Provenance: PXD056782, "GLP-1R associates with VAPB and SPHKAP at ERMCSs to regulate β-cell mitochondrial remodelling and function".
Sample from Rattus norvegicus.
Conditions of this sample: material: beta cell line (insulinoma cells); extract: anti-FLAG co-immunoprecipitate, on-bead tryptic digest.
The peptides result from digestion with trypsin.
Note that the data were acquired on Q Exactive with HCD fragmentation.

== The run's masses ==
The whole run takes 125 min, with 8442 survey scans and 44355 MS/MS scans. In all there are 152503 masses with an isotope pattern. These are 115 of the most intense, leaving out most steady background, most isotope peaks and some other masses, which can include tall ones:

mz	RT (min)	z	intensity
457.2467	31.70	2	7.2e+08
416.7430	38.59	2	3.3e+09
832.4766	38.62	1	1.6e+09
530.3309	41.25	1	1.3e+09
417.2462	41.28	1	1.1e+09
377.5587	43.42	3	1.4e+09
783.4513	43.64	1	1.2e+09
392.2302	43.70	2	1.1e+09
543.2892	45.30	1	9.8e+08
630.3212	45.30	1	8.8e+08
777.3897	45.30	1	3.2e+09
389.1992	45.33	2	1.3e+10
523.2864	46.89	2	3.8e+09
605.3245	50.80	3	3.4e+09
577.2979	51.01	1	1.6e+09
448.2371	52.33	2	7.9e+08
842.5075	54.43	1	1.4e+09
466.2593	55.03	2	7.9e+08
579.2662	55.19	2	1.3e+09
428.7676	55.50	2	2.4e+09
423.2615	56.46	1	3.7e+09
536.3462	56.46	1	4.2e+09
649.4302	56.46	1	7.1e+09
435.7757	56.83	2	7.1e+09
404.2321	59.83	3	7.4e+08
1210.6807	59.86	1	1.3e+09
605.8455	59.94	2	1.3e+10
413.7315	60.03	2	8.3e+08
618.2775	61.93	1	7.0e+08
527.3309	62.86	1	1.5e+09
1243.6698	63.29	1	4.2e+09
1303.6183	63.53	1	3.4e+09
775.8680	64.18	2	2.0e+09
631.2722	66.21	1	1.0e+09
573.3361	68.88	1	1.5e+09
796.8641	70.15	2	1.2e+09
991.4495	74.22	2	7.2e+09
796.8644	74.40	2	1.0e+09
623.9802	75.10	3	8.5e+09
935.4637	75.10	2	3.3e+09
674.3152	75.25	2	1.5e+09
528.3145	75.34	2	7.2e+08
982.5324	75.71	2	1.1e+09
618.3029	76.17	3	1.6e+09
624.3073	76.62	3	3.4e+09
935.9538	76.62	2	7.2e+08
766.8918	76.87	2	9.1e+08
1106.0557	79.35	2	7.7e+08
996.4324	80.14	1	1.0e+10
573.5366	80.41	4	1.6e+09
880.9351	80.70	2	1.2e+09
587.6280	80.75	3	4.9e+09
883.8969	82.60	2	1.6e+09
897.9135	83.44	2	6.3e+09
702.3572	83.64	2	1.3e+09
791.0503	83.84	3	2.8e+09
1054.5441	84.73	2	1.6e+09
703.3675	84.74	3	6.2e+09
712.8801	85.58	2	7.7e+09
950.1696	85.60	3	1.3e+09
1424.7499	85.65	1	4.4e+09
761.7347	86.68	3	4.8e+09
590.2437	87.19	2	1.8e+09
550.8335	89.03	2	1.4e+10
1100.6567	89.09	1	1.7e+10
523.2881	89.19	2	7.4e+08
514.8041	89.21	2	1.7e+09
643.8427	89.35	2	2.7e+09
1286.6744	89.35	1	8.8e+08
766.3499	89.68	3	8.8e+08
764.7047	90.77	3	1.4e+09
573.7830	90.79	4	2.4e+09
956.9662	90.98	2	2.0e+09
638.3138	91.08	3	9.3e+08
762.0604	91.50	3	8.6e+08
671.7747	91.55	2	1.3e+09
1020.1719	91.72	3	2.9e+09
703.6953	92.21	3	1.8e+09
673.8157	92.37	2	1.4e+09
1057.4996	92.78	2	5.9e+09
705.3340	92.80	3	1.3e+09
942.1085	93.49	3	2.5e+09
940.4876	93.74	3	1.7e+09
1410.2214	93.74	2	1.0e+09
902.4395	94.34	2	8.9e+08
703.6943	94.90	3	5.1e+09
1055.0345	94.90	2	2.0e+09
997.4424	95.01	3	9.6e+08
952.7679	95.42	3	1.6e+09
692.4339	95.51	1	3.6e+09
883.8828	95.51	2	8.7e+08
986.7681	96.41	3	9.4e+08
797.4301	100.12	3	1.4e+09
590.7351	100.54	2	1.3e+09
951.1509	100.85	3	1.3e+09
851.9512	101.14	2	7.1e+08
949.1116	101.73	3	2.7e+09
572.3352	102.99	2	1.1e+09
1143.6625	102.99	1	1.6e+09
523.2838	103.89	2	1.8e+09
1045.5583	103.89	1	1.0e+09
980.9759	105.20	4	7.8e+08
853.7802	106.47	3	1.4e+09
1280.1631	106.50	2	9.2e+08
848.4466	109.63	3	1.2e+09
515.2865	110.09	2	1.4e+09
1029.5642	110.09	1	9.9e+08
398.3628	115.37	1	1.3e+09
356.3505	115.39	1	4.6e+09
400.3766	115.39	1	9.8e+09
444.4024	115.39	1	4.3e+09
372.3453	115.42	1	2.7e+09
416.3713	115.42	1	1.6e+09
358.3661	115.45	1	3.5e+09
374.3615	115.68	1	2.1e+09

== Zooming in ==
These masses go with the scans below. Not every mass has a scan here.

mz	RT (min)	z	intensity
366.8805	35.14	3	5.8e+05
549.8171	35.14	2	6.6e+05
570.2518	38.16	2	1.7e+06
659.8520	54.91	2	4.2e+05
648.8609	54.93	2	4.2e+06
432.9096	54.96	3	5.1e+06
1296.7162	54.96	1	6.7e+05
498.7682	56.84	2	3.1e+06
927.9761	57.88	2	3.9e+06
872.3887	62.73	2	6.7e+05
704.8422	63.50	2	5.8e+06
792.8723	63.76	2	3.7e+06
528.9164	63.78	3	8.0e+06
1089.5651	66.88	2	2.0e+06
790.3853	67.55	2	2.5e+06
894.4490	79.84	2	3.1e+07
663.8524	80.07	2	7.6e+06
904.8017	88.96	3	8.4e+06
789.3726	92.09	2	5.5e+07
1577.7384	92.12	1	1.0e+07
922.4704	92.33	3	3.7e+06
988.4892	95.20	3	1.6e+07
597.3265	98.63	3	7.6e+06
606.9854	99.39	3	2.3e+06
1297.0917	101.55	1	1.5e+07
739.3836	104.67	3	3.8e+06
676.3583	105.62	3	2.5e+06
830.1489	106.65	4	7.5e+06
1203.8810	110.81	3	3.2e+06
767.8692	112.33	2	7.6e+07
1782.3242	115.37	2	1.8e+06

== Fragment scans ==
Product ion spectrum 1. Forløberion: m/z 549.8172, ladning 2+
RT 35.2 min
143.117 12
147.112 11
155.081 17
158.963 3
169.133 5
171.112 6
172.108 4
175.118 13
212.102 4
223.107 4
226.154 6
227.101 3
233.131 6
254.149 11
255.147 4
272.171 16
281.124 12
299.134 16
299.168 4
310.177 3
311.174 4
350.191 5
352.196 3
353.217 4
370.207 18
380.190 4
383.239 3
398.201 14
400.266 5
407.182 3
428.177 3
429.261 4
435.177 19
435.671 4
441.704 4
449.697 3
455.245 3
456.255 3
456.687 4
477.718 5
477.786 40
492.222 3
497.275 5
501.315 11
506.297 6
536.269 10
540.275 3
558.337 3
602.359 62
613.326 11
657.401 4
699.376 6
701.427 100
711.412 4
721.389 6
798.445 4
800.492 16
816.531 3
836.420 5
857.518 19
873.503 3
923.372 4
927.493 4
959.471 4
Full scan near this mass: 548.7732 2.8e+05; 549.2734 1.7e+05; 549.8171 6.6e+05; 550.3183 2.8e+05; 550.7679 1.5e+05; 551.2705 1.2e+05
Sequences that fit:
#1 SGPGVVTTKPR - 99%
What each peak is: {"GP internal": 155.08, "y1": 175.12, "GPG internal": 212.10, "KP internal": 226.15, "PGV internal": 254.15, "y2-NH3": 255.15, "y2": 272.17, "b4-H2O": 281.12, "b4": 299.13, "PGVV internal": 353.22, "a5": 370.21, "b5-H2O": 380.19, "y3-NH3": 383.24, "b5": 398.20, "y3": 400.27, "y8++": 429.26, "y9++": 477.79, "b6": 497.28, "y4": 501.32, "y10++": 506.30, "y5": 602.36, "b8": 699.38, "y6": 701.43, "y7": 800.49, "y8": 857.52}

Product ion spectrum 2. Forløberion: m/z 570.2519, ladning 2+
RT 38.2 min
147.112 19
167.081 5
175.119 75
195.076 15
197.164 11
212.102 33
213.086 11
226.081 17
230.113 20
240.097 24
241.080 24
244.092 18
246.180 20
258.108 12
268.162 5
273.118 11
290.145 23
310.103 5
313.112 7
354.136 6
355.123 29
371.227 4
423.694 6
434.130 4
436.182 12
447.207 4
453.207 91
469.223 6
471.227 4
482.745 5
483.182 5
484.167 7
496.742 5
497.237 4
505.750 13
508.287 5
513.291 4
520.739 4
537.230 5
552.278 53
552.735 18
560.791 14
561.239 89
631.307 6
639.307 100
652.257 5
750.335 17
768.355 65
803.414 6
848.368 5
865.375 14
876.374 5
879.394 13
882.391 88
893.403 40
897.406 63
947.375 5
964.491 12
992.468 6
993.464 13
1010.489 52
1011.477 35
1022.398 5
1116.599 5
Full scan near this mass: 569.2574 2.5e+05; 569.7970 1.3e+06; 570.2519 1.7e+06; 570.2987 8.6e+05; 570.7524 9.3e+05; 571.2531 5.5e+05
Sequences that fit:
#1 QENESVYDR - 99%
What each peak is: {"y1": 175.12, "EN-H2O internal": 226.08, "a2": 230.11, "b2-H2O": 240.10, "b2-NH3": 241.08, "EN internal": 244.09, "b2": 258.11, "y2-NH3": 273.12, "y2": 290.15, "b3-H2O": 354.14, "b3-NH3": 355.12, "y3-NH3": 436.18, "y3": 453.21, "b4-H2O": 483.18, "b4-NH3": 484.17, "y4": 552.28, "y5": 639.31, "y6-H2O": 750.34, "y6": 768.36, "y7": 882.39, "b8-H2O": 947.38}

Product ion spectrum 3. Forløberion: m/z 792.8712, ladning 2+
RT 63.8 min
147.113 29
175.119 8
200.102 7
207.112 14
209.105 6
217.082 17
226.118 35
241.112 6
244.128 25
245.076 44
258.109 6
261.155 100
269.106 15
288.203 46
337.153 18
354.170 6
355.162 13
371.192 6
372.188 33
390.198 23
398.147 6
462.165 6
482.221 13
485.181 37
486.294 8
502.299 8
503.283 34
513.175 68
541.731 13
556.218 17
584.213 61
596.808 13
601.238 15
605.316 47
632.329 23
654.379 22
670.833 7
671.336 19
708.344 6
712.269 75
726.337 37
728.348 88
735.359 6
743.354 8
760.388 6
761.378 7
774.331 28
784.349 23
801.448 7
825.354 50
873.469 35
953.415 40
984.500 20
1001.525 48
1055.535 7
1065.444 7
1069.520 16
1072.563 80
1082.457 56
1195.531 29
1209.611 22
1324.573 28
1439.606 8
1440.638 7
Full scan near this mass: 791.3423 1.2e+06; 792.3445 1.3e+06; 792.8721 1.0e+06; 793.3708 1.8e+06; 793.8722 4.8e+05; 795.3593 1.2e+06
Sequences that fit:
#1 DEMHAQLQELENK - 99%
What each peak is: {"y1": 147.11, "AQ internal": 200.10, "HA internal": 209.11, "a2": 217.08, "MH-CO internal": 241.11, "y2-NH3": 244.13, "b2": 245.08, "QE internal": 258.11, "y2": 261.16, "MH internal": 269.11, "LQE internal": 371.19, "y3-H2O": 372.19, "y3": 390.20, "EMH internal": 398.15, "a4": 485.18, "y4": 503.28, "b4": 513.18, "b9++": 541.73, "a5": 556.22, "b5": 584.21, "y10-NH3++": 596.81, "y10++": 605.32, "y5": 632.33, "y11++": 670.83, "b6": 712.27, "y12++": 735.36, "y6-NH3": 743.35, "y6": 760.39, "p-NH3++": 784.35, "b7": 825.35, "y7": 873.47, "b8": 953.42, "y8-NH3": 984.50, "y8": 1001.53, "y9-NH3": 1055.54, "y9": 1072.56, "b9": 1082.46, "b10": 1195.53, "y10": 1209.61, "b11": 1324.57}

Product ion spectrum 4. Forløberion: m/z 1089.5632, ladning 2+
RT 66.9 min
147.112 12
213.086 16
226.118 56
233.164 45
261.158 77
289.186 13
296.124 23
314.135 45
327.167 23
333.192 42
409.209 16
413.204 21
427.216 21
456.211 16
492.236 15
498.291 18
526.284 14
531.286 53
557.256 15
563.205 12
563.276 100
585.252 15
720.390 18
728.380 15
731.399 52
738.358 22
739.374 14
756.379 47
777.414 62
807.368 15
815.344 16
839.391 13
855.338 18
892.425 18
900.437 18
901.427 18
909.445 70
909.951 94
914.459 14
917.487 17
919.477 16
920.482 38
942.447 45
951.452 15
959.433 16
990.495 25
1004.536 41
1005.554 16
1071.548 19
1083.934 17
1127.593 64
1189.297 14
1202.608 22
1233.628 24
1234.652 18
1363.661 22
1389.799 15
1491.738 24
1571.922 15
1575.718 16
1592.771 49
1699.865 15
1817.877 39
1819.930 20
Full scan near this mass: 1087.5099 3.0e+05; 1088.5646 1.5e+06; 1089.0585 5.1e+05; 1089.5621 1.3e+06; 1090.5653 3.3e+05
Sequences that fit:
#1 IFVPQTEETQSSVTVNQAAK via the M+1 peak - 99%
What each peak is: {"y1": 147.11, "a2": 233.16, "b2": 261.16, "y3": 289.19, "PQT internal": 327.17, "y5": 531.29, "PQTEE internal": 585.25, "y7": 731.40, "y17-H2O++": 900.44, "y17++": 909.45, "y17++ isotope": 909.95, "y10": 1004.54, "y12": 1233.63, "y14": 1491.74, "y15": 1592.77, "y17": 1817.88}

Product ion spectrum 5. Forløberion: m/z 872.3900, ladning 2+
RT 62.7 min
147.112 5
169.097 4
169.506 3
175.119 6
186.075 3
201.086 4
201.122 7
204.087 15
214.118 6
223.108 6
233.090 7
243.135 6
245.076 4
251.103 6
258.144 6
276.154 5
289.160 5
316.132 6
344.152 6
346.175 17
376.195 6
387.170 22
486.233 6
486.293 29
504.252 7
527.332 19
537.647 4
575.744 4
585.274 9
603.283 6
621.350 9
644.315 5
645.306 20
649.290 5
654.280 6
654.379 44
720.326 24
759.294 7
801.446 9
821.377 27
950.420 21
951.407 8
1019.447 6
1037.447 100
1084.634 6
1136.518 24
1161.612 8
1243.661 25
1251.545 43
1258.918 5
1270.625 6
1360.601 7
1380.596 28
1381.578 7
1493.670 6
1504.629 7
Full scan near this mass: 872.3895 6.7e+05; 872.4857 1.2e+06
Sequences that fit:
#1 YSLEDVSETSEQSNR - 99%
What each peak is: {"y1": 175.12, "SL internal": 201.12, "a2": 223.11, "b2-H2O": 233.09, "LE internal": 243.14, "ED internal": 245.08, "b2": 251.10, "y2": 289.16, "b3-H2O": 346.18, "y3": 376.20, "y4": 504.25, "y6": 720.33, "y7": 821.38, "y8": 950.42, "y9-H2O": 1019.45, "y9": 1037.45, "y10": 1136.52, "y11": 1251.55, "y12": 1380.60, "y13": 1493.67}

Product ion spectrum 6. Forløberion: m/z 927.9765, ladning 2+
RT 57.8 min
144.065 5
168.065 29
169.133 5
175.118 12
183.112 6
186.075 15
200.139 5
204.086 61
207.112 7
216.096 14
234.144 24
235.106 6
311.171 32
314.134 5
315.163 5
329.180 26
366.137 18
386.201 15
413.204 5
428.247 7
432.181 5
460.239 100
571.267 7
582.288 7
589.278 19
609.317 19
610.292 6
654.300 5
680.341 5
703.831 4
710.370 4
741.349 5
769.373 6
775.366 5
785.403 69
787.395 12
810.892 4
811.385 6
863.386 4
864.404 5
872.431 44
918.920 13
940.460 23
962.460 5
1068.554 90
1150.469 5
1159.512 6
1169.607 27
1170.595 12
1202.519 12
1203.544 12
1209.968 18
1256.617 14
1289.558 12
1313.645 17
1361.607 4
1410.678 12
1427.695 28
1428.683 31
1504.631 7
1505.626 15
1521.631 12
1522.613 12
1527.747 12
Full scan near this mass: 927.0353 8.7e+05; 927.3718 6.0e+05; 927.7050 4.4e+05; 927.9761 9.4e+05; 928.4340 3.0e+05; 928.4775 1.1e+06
Sequences that fit:
#1 LSQVNGSTPVSPVEPESK - 99%
What each peak is: {"b2-H2O": 183.11, "SQ internal": 216.10, "y2": 234.14, "b3-H2O": 311.17, "PES internal": 314.13, "SQV internal": 315.16, "b3": 329.18, "SPVE internal": 413.20, "b4": 428.25, "y4": 460.24, "y5-H2O": 571.27, "b6-NH3": 582.29, "y5": 589.28, "b8-H2O": 769.37, "y7": 785.40, "b8": 787.40, "y8": 872.43, "y10": 1068.55, "y11": 1169.61, "y12": 1256.62, "y13": 1313.65, "y14-NH3": 1410.68, "y14": 1427.70}

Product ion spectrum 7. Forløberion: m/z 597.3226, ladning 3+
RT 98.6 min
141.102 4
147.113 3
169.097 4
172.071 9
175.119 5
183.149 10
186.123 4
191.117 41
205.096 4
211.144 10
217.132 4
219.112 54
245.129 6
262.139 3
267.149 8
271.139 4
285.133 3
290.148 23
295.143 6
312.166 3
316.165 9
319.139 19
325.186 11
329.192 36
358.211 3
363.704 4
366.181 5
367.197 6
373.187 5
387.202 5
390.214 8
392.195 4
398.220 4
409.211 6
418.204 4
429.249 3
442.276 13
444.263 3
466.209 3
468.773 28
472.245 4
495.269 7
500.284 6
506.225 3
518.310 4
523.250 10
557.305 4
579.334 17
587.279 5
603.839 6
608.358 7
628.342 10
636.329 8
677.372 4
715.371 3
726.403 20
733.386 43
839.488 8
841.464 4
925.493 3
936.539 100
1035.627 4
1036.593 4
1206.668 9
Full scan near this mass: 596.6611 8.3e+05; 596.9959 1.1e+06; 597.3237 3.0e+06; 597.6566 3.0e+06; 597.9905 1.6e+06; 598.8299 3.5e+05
Sequences that fit:
#1 FAAFFGNVPIFHIPGR - 99%
What each peak is: {"GN internal": 172.07, "y1": 175.12, "PI-CO internal": 183.15, "a2": 191.12, "FG internal": 205.10, "PI internal": 211.14, "b2": 219.11, "FF-CO internal": 267.15, "GNV internal": 271.14, "FH internal": 285.13, "b3": 290.15, "FF internal": 295.14, "y3-NH3": 312.17, "FGN internal": 319.14, "y3": 329.19, "PIF internal": 358.21, "y6++": 363.70, "AFF internal": 366.18, "IFH internal": 398.22, "FGNV internal": 418.20, "y4": 442.28, "FFGN internal": 466.21, "y8++": 468.77, "PIFH internal": 495.27, "y9++": 518.31, "y5": 579.33, "y11++": 603.84, "PIFHI internal": 608.36, "y12++": 677.37, "y6": 726.40, "y7": 839.49, "y8": 936.54, "y11": 1206.67}

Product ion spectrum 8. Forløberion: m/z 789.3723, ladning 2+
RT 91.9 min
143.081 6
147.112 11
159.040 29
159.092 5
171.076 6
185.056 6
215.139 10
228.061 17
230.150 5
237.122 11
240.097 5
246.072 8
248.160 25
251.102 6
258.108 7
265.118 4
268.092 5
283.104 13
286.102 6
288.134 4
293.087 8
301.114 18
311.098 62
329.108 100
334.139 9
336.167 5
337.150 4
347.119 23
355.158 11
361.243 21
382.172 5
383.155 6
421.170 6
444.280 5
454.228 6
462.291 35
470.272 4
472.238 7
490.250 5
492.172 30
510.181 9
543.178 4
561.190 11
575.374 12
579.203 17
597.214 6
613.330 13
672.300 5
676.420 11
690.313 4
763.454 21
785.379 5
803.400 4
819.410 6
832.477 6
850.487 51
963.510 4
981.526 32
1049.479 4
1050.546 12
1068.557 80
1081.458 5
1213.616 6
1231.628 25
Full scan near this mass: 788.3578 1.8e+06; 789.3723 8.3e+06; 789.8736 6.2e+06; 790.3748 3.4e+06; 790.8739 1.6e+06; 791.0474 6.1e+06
Sequences that fit:
#1 (carb)-DSTYSMSSTLTLTK - 90%
What each peak is: {"y1": 147.11, "b1": 159.04, "TL internal": 215.14, "b2-H2O": 228.06, "y2-H2O": 230.15, "TY-CO internal": 237.12, "b2": 246.07, "y2": 248.16, "YS internal": 251.10, "TY internal": 265.12, "b3-H2O": 329.11, "b3": 347.12, "y3": 361.24, "y4-H2O": 444.28, "y4": 462.29, "b4-H2O": 492.17, "b4": 510.18, "y5": 575.37, "b5-H2O": 579.20, "b5": 597.21, "y6": 676.42, "y7": 763.45, "y8-H2O": 832.48, "y8": 850.49, "y9-H2O": 963.51, "y9": 981.53, "y10-H2O": 1050.55, "y10": 1068.56, "y11-H2O": 1213.62, "y11": 1231.63}

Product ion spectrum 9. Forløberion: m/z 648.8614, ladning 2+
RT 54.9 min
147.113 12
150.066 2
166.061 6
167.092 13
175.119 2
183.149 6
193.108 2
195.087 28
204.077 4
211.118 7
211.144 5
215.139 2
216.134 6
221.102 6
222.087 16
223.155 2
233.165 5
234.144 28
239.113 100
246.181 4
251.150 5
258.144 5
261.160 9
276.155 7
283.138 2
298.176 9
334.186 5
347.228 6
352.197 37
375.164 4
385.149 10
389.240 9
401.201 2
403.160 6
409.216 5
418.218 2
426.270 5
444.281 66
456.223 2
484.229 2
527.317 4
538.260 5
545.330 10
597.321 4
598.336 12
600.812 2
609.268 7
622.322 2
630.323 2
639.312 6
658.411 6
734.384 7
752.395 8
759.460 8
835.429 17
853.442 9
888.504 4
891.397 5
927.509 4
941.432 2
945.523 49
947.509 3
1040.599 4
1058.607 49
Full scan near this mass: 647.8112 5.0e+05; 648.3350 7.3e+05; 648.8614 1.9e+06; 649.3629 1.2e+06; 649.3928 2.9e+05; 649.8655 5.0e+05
Sequences that fit:
#1 THLGETLTPLSK - 99%
What each peak is: {"y1": 147.11, "PL-CO internal": 183.15, "a2": 211.12, "PL internal": 211.14, "TL internal": 215.14, "y2-H2O": 216.13, "b2-H2O": 221.10, "HL-CO internal": 223.16, "y2": 234.14, "b2": 239.11, "HL internal": 251.15, "PLS internal": 298.18, "b3-H2O": 334.19, "y3": 347.23, "b3": 352.20, "LGET internal": 401.20, "b4": 409.22, "b8-H2O++": 418.22, "y4-H2O": 426.27, "y4": 444.28, "y5-H2O": 527.32, "b5": 538.26, "y5": 545.33, "y11++": 598.34, "b6": 639.31, "y6": 658.41, "b7-H2O": 734.38, "b7": 752.40, "y7": 759.46, "b8-H2O": 835.43, "b8": 853.44, "y8": 888.50, "y9-H2O": 927.51, "y9": 945.52, "y10-H2O": 1040.60, "y10": 1058.61}

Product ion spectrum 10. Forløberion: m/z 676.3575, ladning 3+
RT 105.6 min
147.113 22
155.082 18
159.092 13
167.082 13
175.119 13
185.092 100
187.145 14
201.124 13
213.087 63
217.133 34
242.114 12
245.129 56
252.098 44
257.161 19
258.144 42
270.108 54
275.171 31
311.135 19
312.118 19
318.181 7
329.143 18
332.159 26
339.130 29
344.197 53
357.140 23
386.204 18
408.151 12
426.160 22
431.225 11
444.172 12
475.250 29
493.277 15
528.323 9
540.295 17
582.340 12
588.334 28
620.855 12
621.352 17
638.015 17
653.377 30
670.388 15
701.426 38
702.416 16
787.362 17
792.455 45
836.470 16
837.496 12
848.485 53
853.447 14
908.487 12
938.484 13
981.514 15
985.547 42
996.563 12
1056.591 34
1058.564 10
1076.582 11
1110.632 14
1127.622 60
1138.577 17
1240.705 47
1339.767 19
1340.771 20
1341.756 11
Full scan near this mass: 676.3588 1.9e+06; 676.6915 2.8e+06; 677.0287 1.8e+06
Sequences that fit:
#1 DPGSSPFVIAAHFLLAEQK - 99%
What each peak is: {"y1": 147.11, "PG internal": 155.08, "a2": 185.09, "b2": 213.09, "PF-CO internal": 217.13, "a3": 242.11, "PF internal": 245.13, "b3-H2O": 252.10, "y2-H2O": 257.16, "y2-NH3": 258.14, "b3": 270.11, "y2": 275.17, "a4": 329.14, "SPF internal": 332.16, "b4-H2O": 339.13, "PFV internal": 344.20, "b4": 357.14, "y3-H2O": 386.20, "b5-H2O": 426.16, "b5": 444.17, "y4": 475.25, "y8++": 493.28, "y5": 588.33, "y11++": 620.86, "y11++ isotope": 621.35, "y18+++": 638.02, "y12++": 670.39, "b8": 787.36, "y14++": 792.46, "y7": 848.49, "y8": 985.55, "y9": 1056.59, "y10": 1127.62, "y11": 1240.71, "y12": 1339.77, "y12 isotope": 1340.77}

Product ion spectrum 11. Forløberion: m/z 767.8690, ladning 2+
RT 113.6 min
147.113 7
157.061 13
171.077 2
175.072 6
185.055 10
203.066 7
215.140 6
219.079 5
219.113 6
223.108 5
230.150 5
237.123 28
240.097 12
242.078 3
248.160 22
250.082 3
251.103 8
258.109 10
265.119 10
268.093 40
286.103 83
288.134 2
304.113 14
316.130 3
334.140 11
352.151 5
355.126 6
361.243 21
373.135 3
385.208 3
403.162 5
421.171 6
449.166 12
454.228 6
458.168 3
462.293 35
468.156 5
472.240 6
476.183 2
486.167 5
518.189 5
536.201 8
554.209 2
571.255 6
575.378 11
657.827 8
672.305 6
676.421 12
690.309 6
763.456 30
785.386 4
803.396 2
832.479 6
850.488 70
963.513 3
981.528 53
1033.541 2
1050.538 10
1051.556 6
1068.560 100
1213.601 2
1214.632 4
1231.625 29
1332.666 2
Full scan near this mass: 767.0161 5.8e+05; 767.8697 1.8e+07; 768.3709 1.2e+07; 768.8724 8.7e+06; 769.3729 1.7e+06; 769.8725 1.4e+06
Compared with scan 8, this peptide measures about 43.01 Da lighter. Shared peaks include scan 8's y4, y5, y6, y7, y8, y9, y10 and y11. Shifted by that mass: scan 8's b2 to 203.07, b3 to 304.11, b5 to 554.21.
Sequences that fit:
#1 DSTYSMSSTLTLTK - 99%
What each peak is: {"y1": 147.11, "a2": 175.07, "b2-H2O": 185.06, "b2": 203.07, "TL internal": 215.14, "SM internal": 219.08, "YS-CO internal": 223.11, "y2-H2O": 230.15, "TY-CO internal": 237.12, "y2": 248.16, "YS internal": 251.10, "TY internal": 265.12, "b3-H2O": 286.10, "b3": 304.11, "STY-H2O internal": 334.14, "STY internal": 352.15, "y3": 361.24, "b4-H2O": 449.17, "y4": 462.29, "b5-H2O": 536.20, "b5": 554.21, "y5": 575.38, "y6": 676.42, "y7": 763.46, "y8-H2O": 832.48, "y8": 850.49, "y9-H2O": 963.51, "y9": 981.53, "y10": 1068.56, "y11": 1231.63, "y12": 1332.67}

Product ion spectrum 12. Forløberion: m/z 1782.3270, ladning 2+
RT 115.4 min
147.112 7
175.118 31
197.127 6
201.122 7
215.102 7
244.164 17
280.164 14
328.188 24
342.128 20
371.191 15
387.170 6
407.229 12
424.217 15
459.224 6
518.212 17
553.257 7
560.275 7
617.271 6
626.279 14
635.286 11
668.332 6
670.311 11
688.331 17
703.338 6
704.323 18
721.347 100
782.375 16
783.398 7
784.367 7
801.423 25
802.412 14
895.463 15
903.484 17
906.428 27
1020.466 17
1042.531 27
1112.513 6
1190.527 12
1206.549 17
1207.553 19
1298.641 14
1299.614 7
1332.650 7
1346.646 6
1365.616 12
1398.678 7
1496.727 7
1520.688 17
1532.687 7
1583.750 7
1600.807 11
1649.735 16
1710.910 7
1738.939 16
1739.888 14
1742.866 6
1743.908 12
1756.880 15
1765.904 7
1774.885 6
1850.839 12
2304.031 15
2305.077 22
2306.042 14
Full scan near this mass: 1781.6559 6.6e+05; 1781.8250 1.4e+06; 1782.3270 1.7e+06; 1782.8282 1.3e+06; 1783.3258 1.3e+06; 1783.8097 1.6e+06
Sequences that fit:
#1 VSLTCMITDFFPEDITVEWQWNGQPAENYK via the M+2 peak - 90%
What each peak is: {"y1": 147.11, "PED internal": 342.13, "y3": 424.22, "y4": 553.26, "b6-H2O": 617.27, "b6": 635.29, "y6-H2O": 703.34, "y6-NH3": 704.32, "y6": 721.35, "y8": 906.43, "y9": 1020.47, "y10": 1206.55, "y10 isotope": 1207.55, "y12": 1520.69, "y13": 1649.74, "y19": 2304.03}

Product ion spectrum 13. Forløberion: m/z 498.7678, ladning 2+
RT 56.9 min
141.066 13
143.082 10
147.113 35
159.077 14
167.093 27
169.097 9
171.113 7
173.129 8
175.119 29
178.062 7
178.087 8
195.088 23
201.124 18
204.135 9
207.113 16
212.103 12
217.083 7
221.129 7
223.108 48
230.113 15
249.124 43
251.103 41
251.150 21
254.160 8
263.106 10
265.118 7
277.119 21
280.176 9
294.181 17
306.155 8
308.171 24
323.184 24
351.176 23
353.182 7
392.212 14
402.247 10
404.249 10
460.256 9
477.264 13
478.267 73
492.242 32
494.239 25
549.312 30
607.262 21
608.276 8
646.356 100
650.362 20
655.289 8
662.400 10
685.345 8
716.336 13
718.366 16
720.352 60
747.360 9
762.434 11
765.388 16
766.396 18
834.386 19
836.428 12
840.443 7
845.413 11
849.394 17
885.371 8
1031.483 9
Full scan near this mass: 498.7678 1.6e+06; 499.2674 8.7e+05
Sequences that fit:
#1 (carb)-IGHPAPSFK - 90%
What each peak is: {"y1": 147.11, "y2": 294.18, "HPA internal": 306.16, "a3": 323.18, "b3": 351.18, "PAPS internal": 353.18, "y7++": 392.21, "y4-H2O": 460.26, "y4": 478.27, "y5": 549.31, "y6": 646.36, "b7-H2O": 685.35, "y7-NH3": 766.40, "y8": 840.44}

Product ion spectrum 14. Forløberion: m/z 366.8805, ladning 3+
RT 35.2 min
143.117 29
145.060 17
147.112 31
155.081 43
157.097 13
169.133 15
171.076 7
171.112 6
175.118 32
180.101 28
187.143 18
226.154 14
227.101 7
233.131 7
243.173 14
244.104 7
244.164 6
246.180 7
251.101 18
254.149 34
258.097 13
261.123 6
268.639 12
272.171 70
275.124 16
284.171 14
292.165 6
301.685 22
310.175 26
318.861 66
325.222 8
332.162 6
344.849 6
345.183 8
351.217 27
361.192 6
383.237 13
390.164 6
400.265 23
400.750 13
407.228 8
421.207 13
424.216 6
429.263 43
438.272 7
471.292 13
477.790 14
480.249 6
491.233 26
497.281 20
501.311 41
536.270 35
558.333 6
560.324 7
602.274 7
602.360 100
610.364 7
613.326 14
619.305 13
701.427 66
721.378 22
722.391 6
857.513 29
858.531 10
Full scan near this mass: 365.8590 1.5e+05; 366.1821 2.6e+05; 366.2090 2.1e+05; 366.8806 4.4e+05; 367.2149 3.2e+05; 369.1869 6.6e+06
The same neutral mass as scan 1, at another charge and at about the same time. The peaks in common include scan 1's y2, y3, y4, y5, y6, y8, y8++ and y9++.
Sequences that fit:
#1 SGPGVVTTKPR - 99%
What each peak is: {"b2": 145.06, "GP internal": 155.08, "GV internal": 157.10, "y1": 175.12, "KP internal": 226.15, "PGV internal": 254.15, "y2": 272.17, "y5++": 301.69, "y9+++": 318.86, "y6++": 351.22, "y3-NH3": 383.24, "y3": 400.27, "y7++": 400.75, "y8++": 429.26, "y9++": 477.79, "y4": 501.31, "y5": 602.36, "y6": 701.43, "y8": 857.51}

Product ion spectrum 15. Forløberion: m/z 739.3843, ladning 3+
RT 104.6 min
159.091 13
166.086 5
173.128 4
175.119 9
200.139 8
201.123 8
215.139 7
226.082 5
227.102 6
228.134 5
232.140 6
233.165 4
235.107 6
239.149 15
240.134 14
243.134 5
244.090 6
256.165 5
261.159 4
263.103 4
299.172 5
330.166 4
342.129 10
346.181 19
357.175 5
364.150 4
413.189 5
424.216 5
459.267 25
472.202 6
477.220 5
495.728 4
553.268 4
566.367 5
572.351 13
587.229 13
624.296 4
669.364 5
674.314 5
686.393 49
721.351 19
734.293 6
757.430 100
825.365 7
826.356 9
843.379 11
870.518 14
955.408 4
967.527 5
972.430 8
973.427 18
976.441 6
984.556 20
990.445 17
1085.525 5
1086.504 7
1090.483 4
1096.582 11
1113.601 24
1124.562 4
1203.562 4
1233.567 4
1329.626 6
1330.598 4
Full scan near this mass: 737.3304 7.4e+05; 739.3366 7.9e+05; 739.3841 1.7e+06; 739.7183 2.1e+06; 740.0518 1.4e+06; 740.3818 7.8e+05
Sequences that fit:
#1 QKPSSAEDFIENIANLINGR - 99%
What each peak is: {"y1": 175.12, "NI-CO internal": 200.14, "IE-CO internal": 215.14, "EN-H2O internal": 226.08, "NI internal": 228.13, "y2": 232.14, "FI-CO internal": 233.17, "DF-CO internal": 235.11, "b2-H2O": 239.15, "b2-NH3": 240.13, "IE internal": 243.13, "EN internal": 244.09, "FI internal": 261.16, "DF internal": 263.10, "NIA internal": 299.17, "y3": 346.18, "IEN internal": 357.18, "b8-H2O++": 413.19, "b4-NH3": 424.22, "y4": 459.27, "PSSAE internal": 472.20, "b9++": 495.73, "y5": 572.35, "PSSAED internal": 587.23, "y6-NH3": 669.36, "y6": 686.39, "b13-H2O++": 721.35, "y7": 757.43, "b8-H2O": 825.37, "b8-NH3": 826.36, "b8": 843.38, "y8": 870.52, "y9-NH3": 967.53, "b9-NH3": 973.43, "y9": 984.56, "b9": 990.45, "b10-H2O": 1085.53, "b10-NH3": 1086.50, "y10-NH3": 1096.58, "y10": 1113.60}

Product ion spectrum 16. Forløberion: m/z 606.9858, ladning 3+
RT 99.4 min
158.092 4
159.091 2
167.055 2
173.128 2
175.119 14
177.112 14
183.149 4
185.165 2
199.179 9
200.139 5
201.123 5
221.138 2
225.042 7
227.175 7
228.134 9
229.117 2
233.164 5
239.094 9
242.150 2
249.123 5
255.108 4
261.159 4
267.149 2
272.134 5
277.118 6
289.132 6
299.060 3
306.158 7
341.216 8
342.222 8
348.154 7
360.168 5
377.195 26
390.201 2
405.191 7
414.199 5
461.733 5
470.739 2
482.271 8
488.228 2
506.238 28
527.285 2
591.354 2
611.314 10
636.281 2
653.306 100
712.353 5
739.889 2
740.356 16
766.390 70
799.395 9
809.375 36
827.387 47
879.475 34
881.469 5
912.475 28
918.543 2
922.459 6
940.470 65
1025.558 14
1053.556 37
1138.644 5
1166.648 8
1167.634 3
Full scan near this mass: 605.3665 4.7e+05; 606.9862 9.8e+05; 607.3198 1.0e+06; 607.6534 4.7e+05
Sequences that fit:
#1 DRPIEESLLLFEAMR - 99%
What each peak is: {"y1-NH3": 158.09, "SL-CO internal": 173.13, "y1": 175.12, "LL-CO internal": 199.18, "SL internal": 201.12, "LL internal": 227.18, "LF-CO internal": 233.16, "FE-CO internal": 249.12, "b2-NH3": 255.11, "LF internal": 261.16, "b2": 272.13, "FE internal": 277.12, "y2-NH3": 289.13, "y2": 306.16, "FEA internal": 348.15, "y3-NH3": 360.17, "y3": 377.20, "LFE internal": 390.20, "b7-H2O++": 405.19, "b7++": 414.20, "b8-H2O++": 461.73, "b8++": 470.74, "b4": 482.27, "y4-H2O": 488.23, "y4": 506.24, "b9++": 527.29, "b5": 611.31, "y5-NH3": 636.28, "y5": 653.31, "b6": 740.36, "y6": 766.39, "a7": 799.40, "b7-H2O": 809.38, "b7": 827.39, "y7": 879.48, "a8": 912.48, "b8-H2O": 922.46, "b8": 940.47, "a9": 1025.56, "b9": 1053.56, "a10": 1138.64, "b10": 1166.65}

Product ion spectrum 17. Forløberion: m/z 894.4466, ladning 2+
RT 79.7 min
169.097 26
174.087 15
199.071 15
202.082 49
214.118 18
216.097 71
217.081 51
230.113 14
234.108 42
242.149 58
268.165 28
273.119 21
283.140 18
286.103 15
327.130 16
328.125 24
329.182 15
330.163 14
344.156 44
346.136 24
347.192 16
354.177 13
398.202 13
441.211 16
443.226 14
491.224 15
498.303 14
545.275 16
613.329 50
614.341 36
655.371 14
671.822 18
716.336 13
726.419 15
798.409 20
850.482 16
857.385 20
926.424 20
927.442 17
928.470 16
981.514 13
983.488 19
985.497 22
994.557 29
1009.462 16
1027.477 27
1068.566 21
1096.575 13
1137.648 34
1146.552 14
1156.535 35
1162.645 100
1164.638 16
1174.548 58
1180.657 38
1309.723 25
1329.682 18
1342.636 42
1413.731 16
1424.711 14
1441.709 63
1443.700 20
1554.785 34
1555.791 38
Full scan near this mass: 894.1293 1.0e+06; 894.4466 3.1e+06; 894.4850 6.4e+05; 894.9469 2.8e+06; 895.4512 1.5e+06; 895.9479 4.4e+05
Sequences that fit: unknown

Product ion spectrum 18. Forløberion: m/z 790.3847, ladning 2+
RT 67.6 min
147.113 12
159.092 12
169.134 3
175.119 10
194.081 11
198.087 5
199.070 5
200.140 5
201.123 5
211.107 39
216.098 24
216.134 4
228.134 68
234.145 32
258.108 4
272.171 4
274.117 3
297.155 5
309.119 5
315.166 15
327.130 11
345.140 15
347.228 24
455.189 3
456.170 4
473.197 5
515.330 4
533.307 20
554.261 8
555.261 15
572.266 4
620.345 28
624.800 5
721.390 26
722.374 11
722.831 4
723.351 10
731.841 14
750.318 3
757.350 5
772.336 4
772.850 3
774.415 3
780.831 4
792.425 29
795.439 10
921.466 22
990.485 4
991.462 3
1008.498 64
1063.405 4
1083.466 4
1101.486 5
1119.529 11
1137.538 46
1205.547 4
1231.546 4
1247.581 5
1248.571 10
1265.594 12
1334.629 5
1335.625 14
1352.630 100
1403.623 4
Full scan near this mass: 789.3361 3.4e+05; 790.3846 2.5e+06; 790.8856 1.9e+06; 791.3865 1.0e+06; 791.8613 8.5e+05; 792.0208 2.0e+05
Sequences that fit:
#1 VQSQESEATSWLSK - 99%
What each peak is: {"y1": 147.11, "immonium W": 159.09, "QS-H2O internal": 198.09, "a2": 200.14, "LS internal": 201.12, "b2-NH3": 211.11, "QS internal": 216.10, "y2-H2O": 216.13, "b2": 228.13, "y2": 234.15, "QE internal": 258.11, "SW internal": 274.12, "b3-H2O": 297.16, "b3": 315.17, "SQE-H2O internal": 327.13, "SQE internal": 345.14, "y3": 347.23, "QSQE internal": 473.20, "y4": 533.31, "b5-H2O": 554.26, "b5": 572.27, "y5": 620.35, "y6": 721.39, "y13-H2O++": 731.84, "y7-H2O": 774.42, "y7": 792.43, "y8": 921.47, "y9-H2O": 990.49, "y9-NH3": 991.46, "y9": 1008.50, "y10-H2O": 1119.53, "y10": 1137.54, "y11-H2O": 1247.58, "y11-NH3": 1248.57, "y11": 1265.59, "y12-H2O": 1334.63, "y12": 1352.63}

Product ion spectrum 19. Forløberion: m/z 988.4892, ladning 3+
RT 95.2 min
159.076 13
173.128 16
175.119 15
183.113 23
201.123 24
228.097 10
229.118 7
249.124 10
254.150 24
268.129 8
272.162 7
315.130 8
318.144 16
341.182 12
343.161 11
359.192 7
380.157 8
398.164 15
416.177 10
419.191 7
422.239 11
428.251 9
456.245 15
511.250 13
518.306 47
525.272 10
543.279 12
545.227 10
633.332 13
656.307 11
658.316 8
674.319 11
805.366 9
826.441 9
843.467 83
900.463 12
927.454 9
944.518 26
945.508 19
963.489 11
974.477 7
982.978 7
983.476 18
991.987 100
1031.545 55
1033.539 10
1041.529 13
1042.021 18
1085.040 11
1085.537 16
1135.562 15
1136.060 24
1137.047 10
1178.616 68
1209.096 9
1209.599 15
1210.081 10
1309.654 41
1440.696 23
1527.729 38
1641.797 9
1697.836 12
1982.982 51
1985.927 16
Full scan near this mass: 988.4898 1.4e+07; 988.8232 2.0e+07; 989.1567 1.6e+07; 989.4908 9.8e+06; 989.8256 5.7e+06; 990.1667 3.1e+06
Sequences that fit:
#1 ISASSTFTSVPSTGLSMMFSTPIDNTKR - 99%
What each peak is: {"SA internal": 159.08, "a2": 173.13, "y1": 175.12, "b2-H2O": 183.11, "b2": 201.12, "ID internal": 229.12, "TF internal": 249.12, "b3-H2O": 254.15, "b3": 272.16, "b4-H2O": 341.18, "IDN internal": 343.16, "b4": 359.19, "y7++": 422.24, "PSTGL internal": 456.25, "y4": 518.31, "PSTGLS internal": 543.28, "y5": 633.33, "y7-NH3": 826.44, "y7": 843.47, "y8": 944.52, "b10-H2O": 963.49, "y18-H2O++": 982.98, "y18-NH3++": 983.48, "y18++": 991.99, "y9": 1031.55, "y19++": 1041.53, "y20++": 1085.04, "y20++ isotope": 1085.54, "y21++": 1135.56, "y21++ isotope": 1136.06, "y10": 1178.62, "y22++": 1209.10, "y22++ isotope": 1209.60, "y11": 1309.65, "y12": 1440.70, "y13": 1527.73, "y15": 1697.84, "y18": 1982.98}

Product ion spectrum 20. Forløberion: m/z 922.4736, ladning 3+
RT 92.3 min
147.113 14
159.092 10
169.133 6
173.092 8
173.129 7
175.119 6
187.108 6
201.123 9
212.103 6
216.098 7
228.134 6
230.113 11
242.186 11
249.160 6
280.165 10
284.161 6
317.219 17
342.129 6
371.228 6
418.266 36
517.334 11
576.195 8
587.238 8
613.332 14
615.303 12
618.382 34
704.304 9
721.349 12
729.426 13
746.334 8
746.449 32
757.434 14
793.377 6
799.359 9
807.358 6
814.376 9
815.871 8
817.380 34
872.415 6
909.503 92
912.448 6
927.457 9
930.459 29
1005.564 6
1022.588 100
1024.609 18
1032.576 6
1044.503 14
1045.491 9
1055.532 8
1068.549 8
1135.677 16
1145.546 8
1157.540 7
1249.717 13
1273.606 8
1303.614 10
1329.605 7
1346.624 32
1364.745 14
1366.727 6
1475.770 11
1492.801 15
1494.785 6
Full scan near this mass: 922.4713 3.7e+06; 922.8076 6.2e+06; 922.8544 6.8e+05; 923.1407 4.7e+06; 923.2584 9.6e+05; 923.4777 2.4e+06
Sequences that fit:
#1 LKEEDMALNTQQDNILYQTVTGLK - 99%
What each peak is: {"y1": 147.11, "y4-NH3++": 201.12, "TQ-H2O internal": 212.10, "NT internal": 216.10, "LN internal": 228.13, "TQ internal": 230.11, "b2": 242.19, "y3": 317.22, "b3": 371.23, "y4": 418.27, "y5": 517.33, "b5": 615.30, "y6": 618.38, "b6": 746.33, "b7-H2O": 799.36, "b14-NH3++": 807.36, "b14++": 815.87, "b7": 817.38, "b15++": 872.42, "y8": 909.50, "b8-H2O": 912.45, "b8": 930.46, "y9-NH3": 1005.56, "y9": 1022.59, "b9": 1044.50, "y10": 1135.68, "b10": 1145.55, "y11": 1249.72, "b11": 1273.61, "y12": 1364.75, "y13-NH3": 1475.77, "y13": 1492.80}

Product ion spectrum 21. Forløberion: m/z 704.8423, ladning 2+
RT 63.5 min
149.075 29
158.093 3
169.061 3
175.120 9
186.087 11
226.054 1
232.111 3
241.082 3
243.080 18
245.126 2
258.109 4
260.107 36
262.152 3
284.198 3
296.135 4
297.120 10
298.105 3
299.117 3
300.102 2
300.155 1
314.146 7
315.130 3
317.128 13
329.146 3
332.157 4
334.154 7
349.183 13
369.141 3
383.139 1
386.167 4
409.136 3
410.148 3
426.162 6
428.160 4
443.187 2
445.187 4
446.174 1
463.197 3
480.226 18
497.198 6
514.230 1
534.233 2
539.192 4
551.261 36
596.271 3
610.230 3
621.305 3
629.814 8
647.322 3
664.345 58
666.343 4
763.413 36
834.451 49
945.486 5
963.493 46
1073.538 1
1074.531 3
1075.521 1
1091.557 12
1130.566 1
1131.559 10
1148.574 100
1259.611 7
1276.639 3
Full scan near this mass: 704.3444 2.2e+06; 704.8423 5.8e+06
Sequences that fit: unknown

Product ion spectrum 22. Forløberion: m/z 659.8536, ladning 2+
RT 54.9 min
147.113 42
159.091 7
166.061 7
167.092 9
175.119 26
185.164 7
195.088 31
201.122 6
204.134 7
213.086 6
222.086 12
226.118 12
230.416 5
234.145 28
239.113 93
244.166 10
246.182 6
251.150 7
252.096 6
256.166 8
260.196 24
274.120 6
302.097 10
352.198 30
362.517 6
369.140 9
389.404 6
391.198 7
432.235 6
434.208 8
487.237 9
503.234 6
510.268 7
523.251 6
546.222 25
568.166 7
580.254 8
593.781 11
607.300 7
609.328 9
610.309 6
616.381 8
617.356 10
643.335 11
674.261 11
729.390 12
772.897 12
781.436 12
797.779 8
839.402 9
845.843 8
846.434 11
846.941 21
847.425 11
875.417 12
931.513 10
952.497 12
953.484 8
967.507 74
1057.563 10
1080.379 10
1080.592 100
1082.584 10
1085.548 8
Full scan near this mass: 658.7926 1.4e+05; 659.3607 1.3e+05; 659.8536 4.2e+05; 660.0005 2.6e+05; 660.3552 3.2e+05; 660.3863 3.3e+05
Relative to scan 9, the neutral mass is about 21.98 Da heavier. Shared peaks include that scan's b2, b3, y1 and y2. Shifted by that mass, divided by the ion's charge: that scan's b8 to 875.42, y9 to 967.51, y10 to 1080.59, y11++ to 609.33.
Sequences that fit:
#1 THLGETLTPLSK with a sodium ion in place of a proton (+21.982 Da) (unlocalised) - 90%
What each peak is: {"y1": 147.11, "LS internal": 201.12, "y2": 234.15, "b2": 239.11, "HL internal": 251.15, "b3": 352.20, "y11++": 609.33, "a8": 847.43, "b8": 875.42, "y9": 967.51, "y10": 1080.59}

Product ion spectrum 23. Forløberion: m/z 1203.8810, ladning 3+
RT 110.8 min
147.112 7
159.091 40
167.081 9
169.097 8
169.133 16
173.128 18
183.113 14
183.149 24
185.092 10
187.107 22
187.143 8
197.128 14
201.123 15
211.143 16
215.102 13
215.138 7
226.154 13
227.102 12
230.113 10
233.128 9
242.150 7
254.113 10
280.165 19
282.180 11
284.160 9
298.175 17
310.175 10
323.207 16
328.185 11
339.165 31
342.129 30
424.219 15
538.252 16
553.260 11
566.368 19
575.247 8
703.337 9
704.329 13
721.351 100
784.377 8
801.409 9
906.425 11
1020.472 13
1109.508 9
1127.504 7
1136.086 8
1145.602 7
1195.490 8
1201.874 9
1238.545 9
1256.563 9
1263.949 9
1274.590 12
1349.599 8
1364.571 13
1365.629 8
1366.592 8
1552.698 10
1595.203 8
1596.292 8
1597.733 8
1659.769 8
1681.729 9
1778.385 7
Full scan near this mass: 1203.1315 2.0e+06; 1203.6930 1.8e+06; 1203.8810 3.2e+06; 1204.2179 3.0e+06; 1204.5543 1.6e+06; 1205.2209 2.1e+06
Sequences that fit:
#1 VSLTCM(ox)ITDFFPEDITVEWQW(diox)NGQPAENYK - 40%
#2 other - 60%
What each peak is: {"y1": 147.11, "immonium W": 159.09, "b2-H2O": 169.10, "SL-CO internal": 173.13, "SL-H2O internal": 183.11, "b2": 187.11, "LT-CO internal": 187.14, "LT-H2O internal": 197.13, "SL internal": 201.12, "LT internal": 215.14, "PE internal": 227.10, "b3-H2O": 282.18, "y2": 310.18, "PED internal": 342.13, "y3": 424.22, "y4": 553.26, "PAENY internal": 575.25, "y6-H2O": 703.34, "y6-NH3": 704.33, "y6": 721.35, "y8": 906.43, "y9": 1020.47, "b10-H2O": 1109.51, "b10": 1127.50, "y10": 1238.55, "b11-H2O": 1256.56, "b11": 1274.59, "y22-NH3++": 1364.57, "y11": 1366.59, "y12": 1552.70, "y13": 1681.73}

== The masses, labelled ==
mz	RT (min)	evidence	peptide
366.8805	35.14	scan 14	SGPGVVTTKPR
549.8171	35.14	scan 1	SGPGVVTTKPR
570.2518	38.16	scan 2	QENESVYDR
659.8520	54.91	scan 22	THLGETLTPLSK with a sodium ion in place of a proton (+21.982 Da) (unlocalised)
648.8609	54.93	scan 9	THLGETLTPLSK
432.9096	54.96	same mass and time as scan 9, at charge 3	THLGETLTPLSK
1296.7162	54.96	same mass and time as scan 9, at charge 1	THLGETLTPLSK
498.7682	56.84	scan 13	(carb)-IGHPAPSFK
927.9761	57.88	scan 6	LSQVNGSTPVSPVEPESK
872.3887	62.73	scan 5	YSLEDVSETSEQSNR
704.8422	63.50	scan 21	unassigned
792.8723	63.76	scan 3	DEMHAQLQELENK
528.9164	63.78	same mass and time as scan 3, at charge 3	DEMHAQLQELENK
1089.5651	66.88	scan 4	IFVPQTEETQSSVTVNQAAK via the M+1 peak
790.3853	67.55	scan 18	VQSQESEATSWLSK
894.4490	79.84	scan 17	unassigned
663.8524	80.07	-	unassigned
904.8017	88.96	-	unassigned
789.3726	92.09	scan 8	(carb)-DSTYSMSSTLTLTK
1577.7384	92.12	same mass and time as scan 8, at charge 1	(carb)-DSTYSMSSTLTLTK
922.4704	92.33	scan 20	LKEEDMALNTQQDNILYQTVTGLK
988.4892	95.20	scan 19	ISASSTFTSVPSTGLSMMFSTPIDNTKR
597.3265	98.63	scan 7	FAAFFGNVPIFHIPGR
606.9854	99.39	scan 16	DRPIEESLLLFEAMR
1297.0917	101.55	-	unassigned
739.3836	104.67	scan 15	QKPSSAEDFIENIANLINGR
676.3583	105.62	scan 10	DPGSSPFVIAAHFLLAEQK
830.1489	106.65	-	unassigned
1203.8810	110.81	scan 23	VSLTCM(ox)ITDFFPEDITVEWQW(diox)NGQPAENYK (only a guess)
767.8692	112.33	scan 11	DSTYSMSSTLTLTK
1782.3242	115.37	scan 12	VSLTCMITDFFPEDITVEWQWNGQPAENYK via the M+2 peak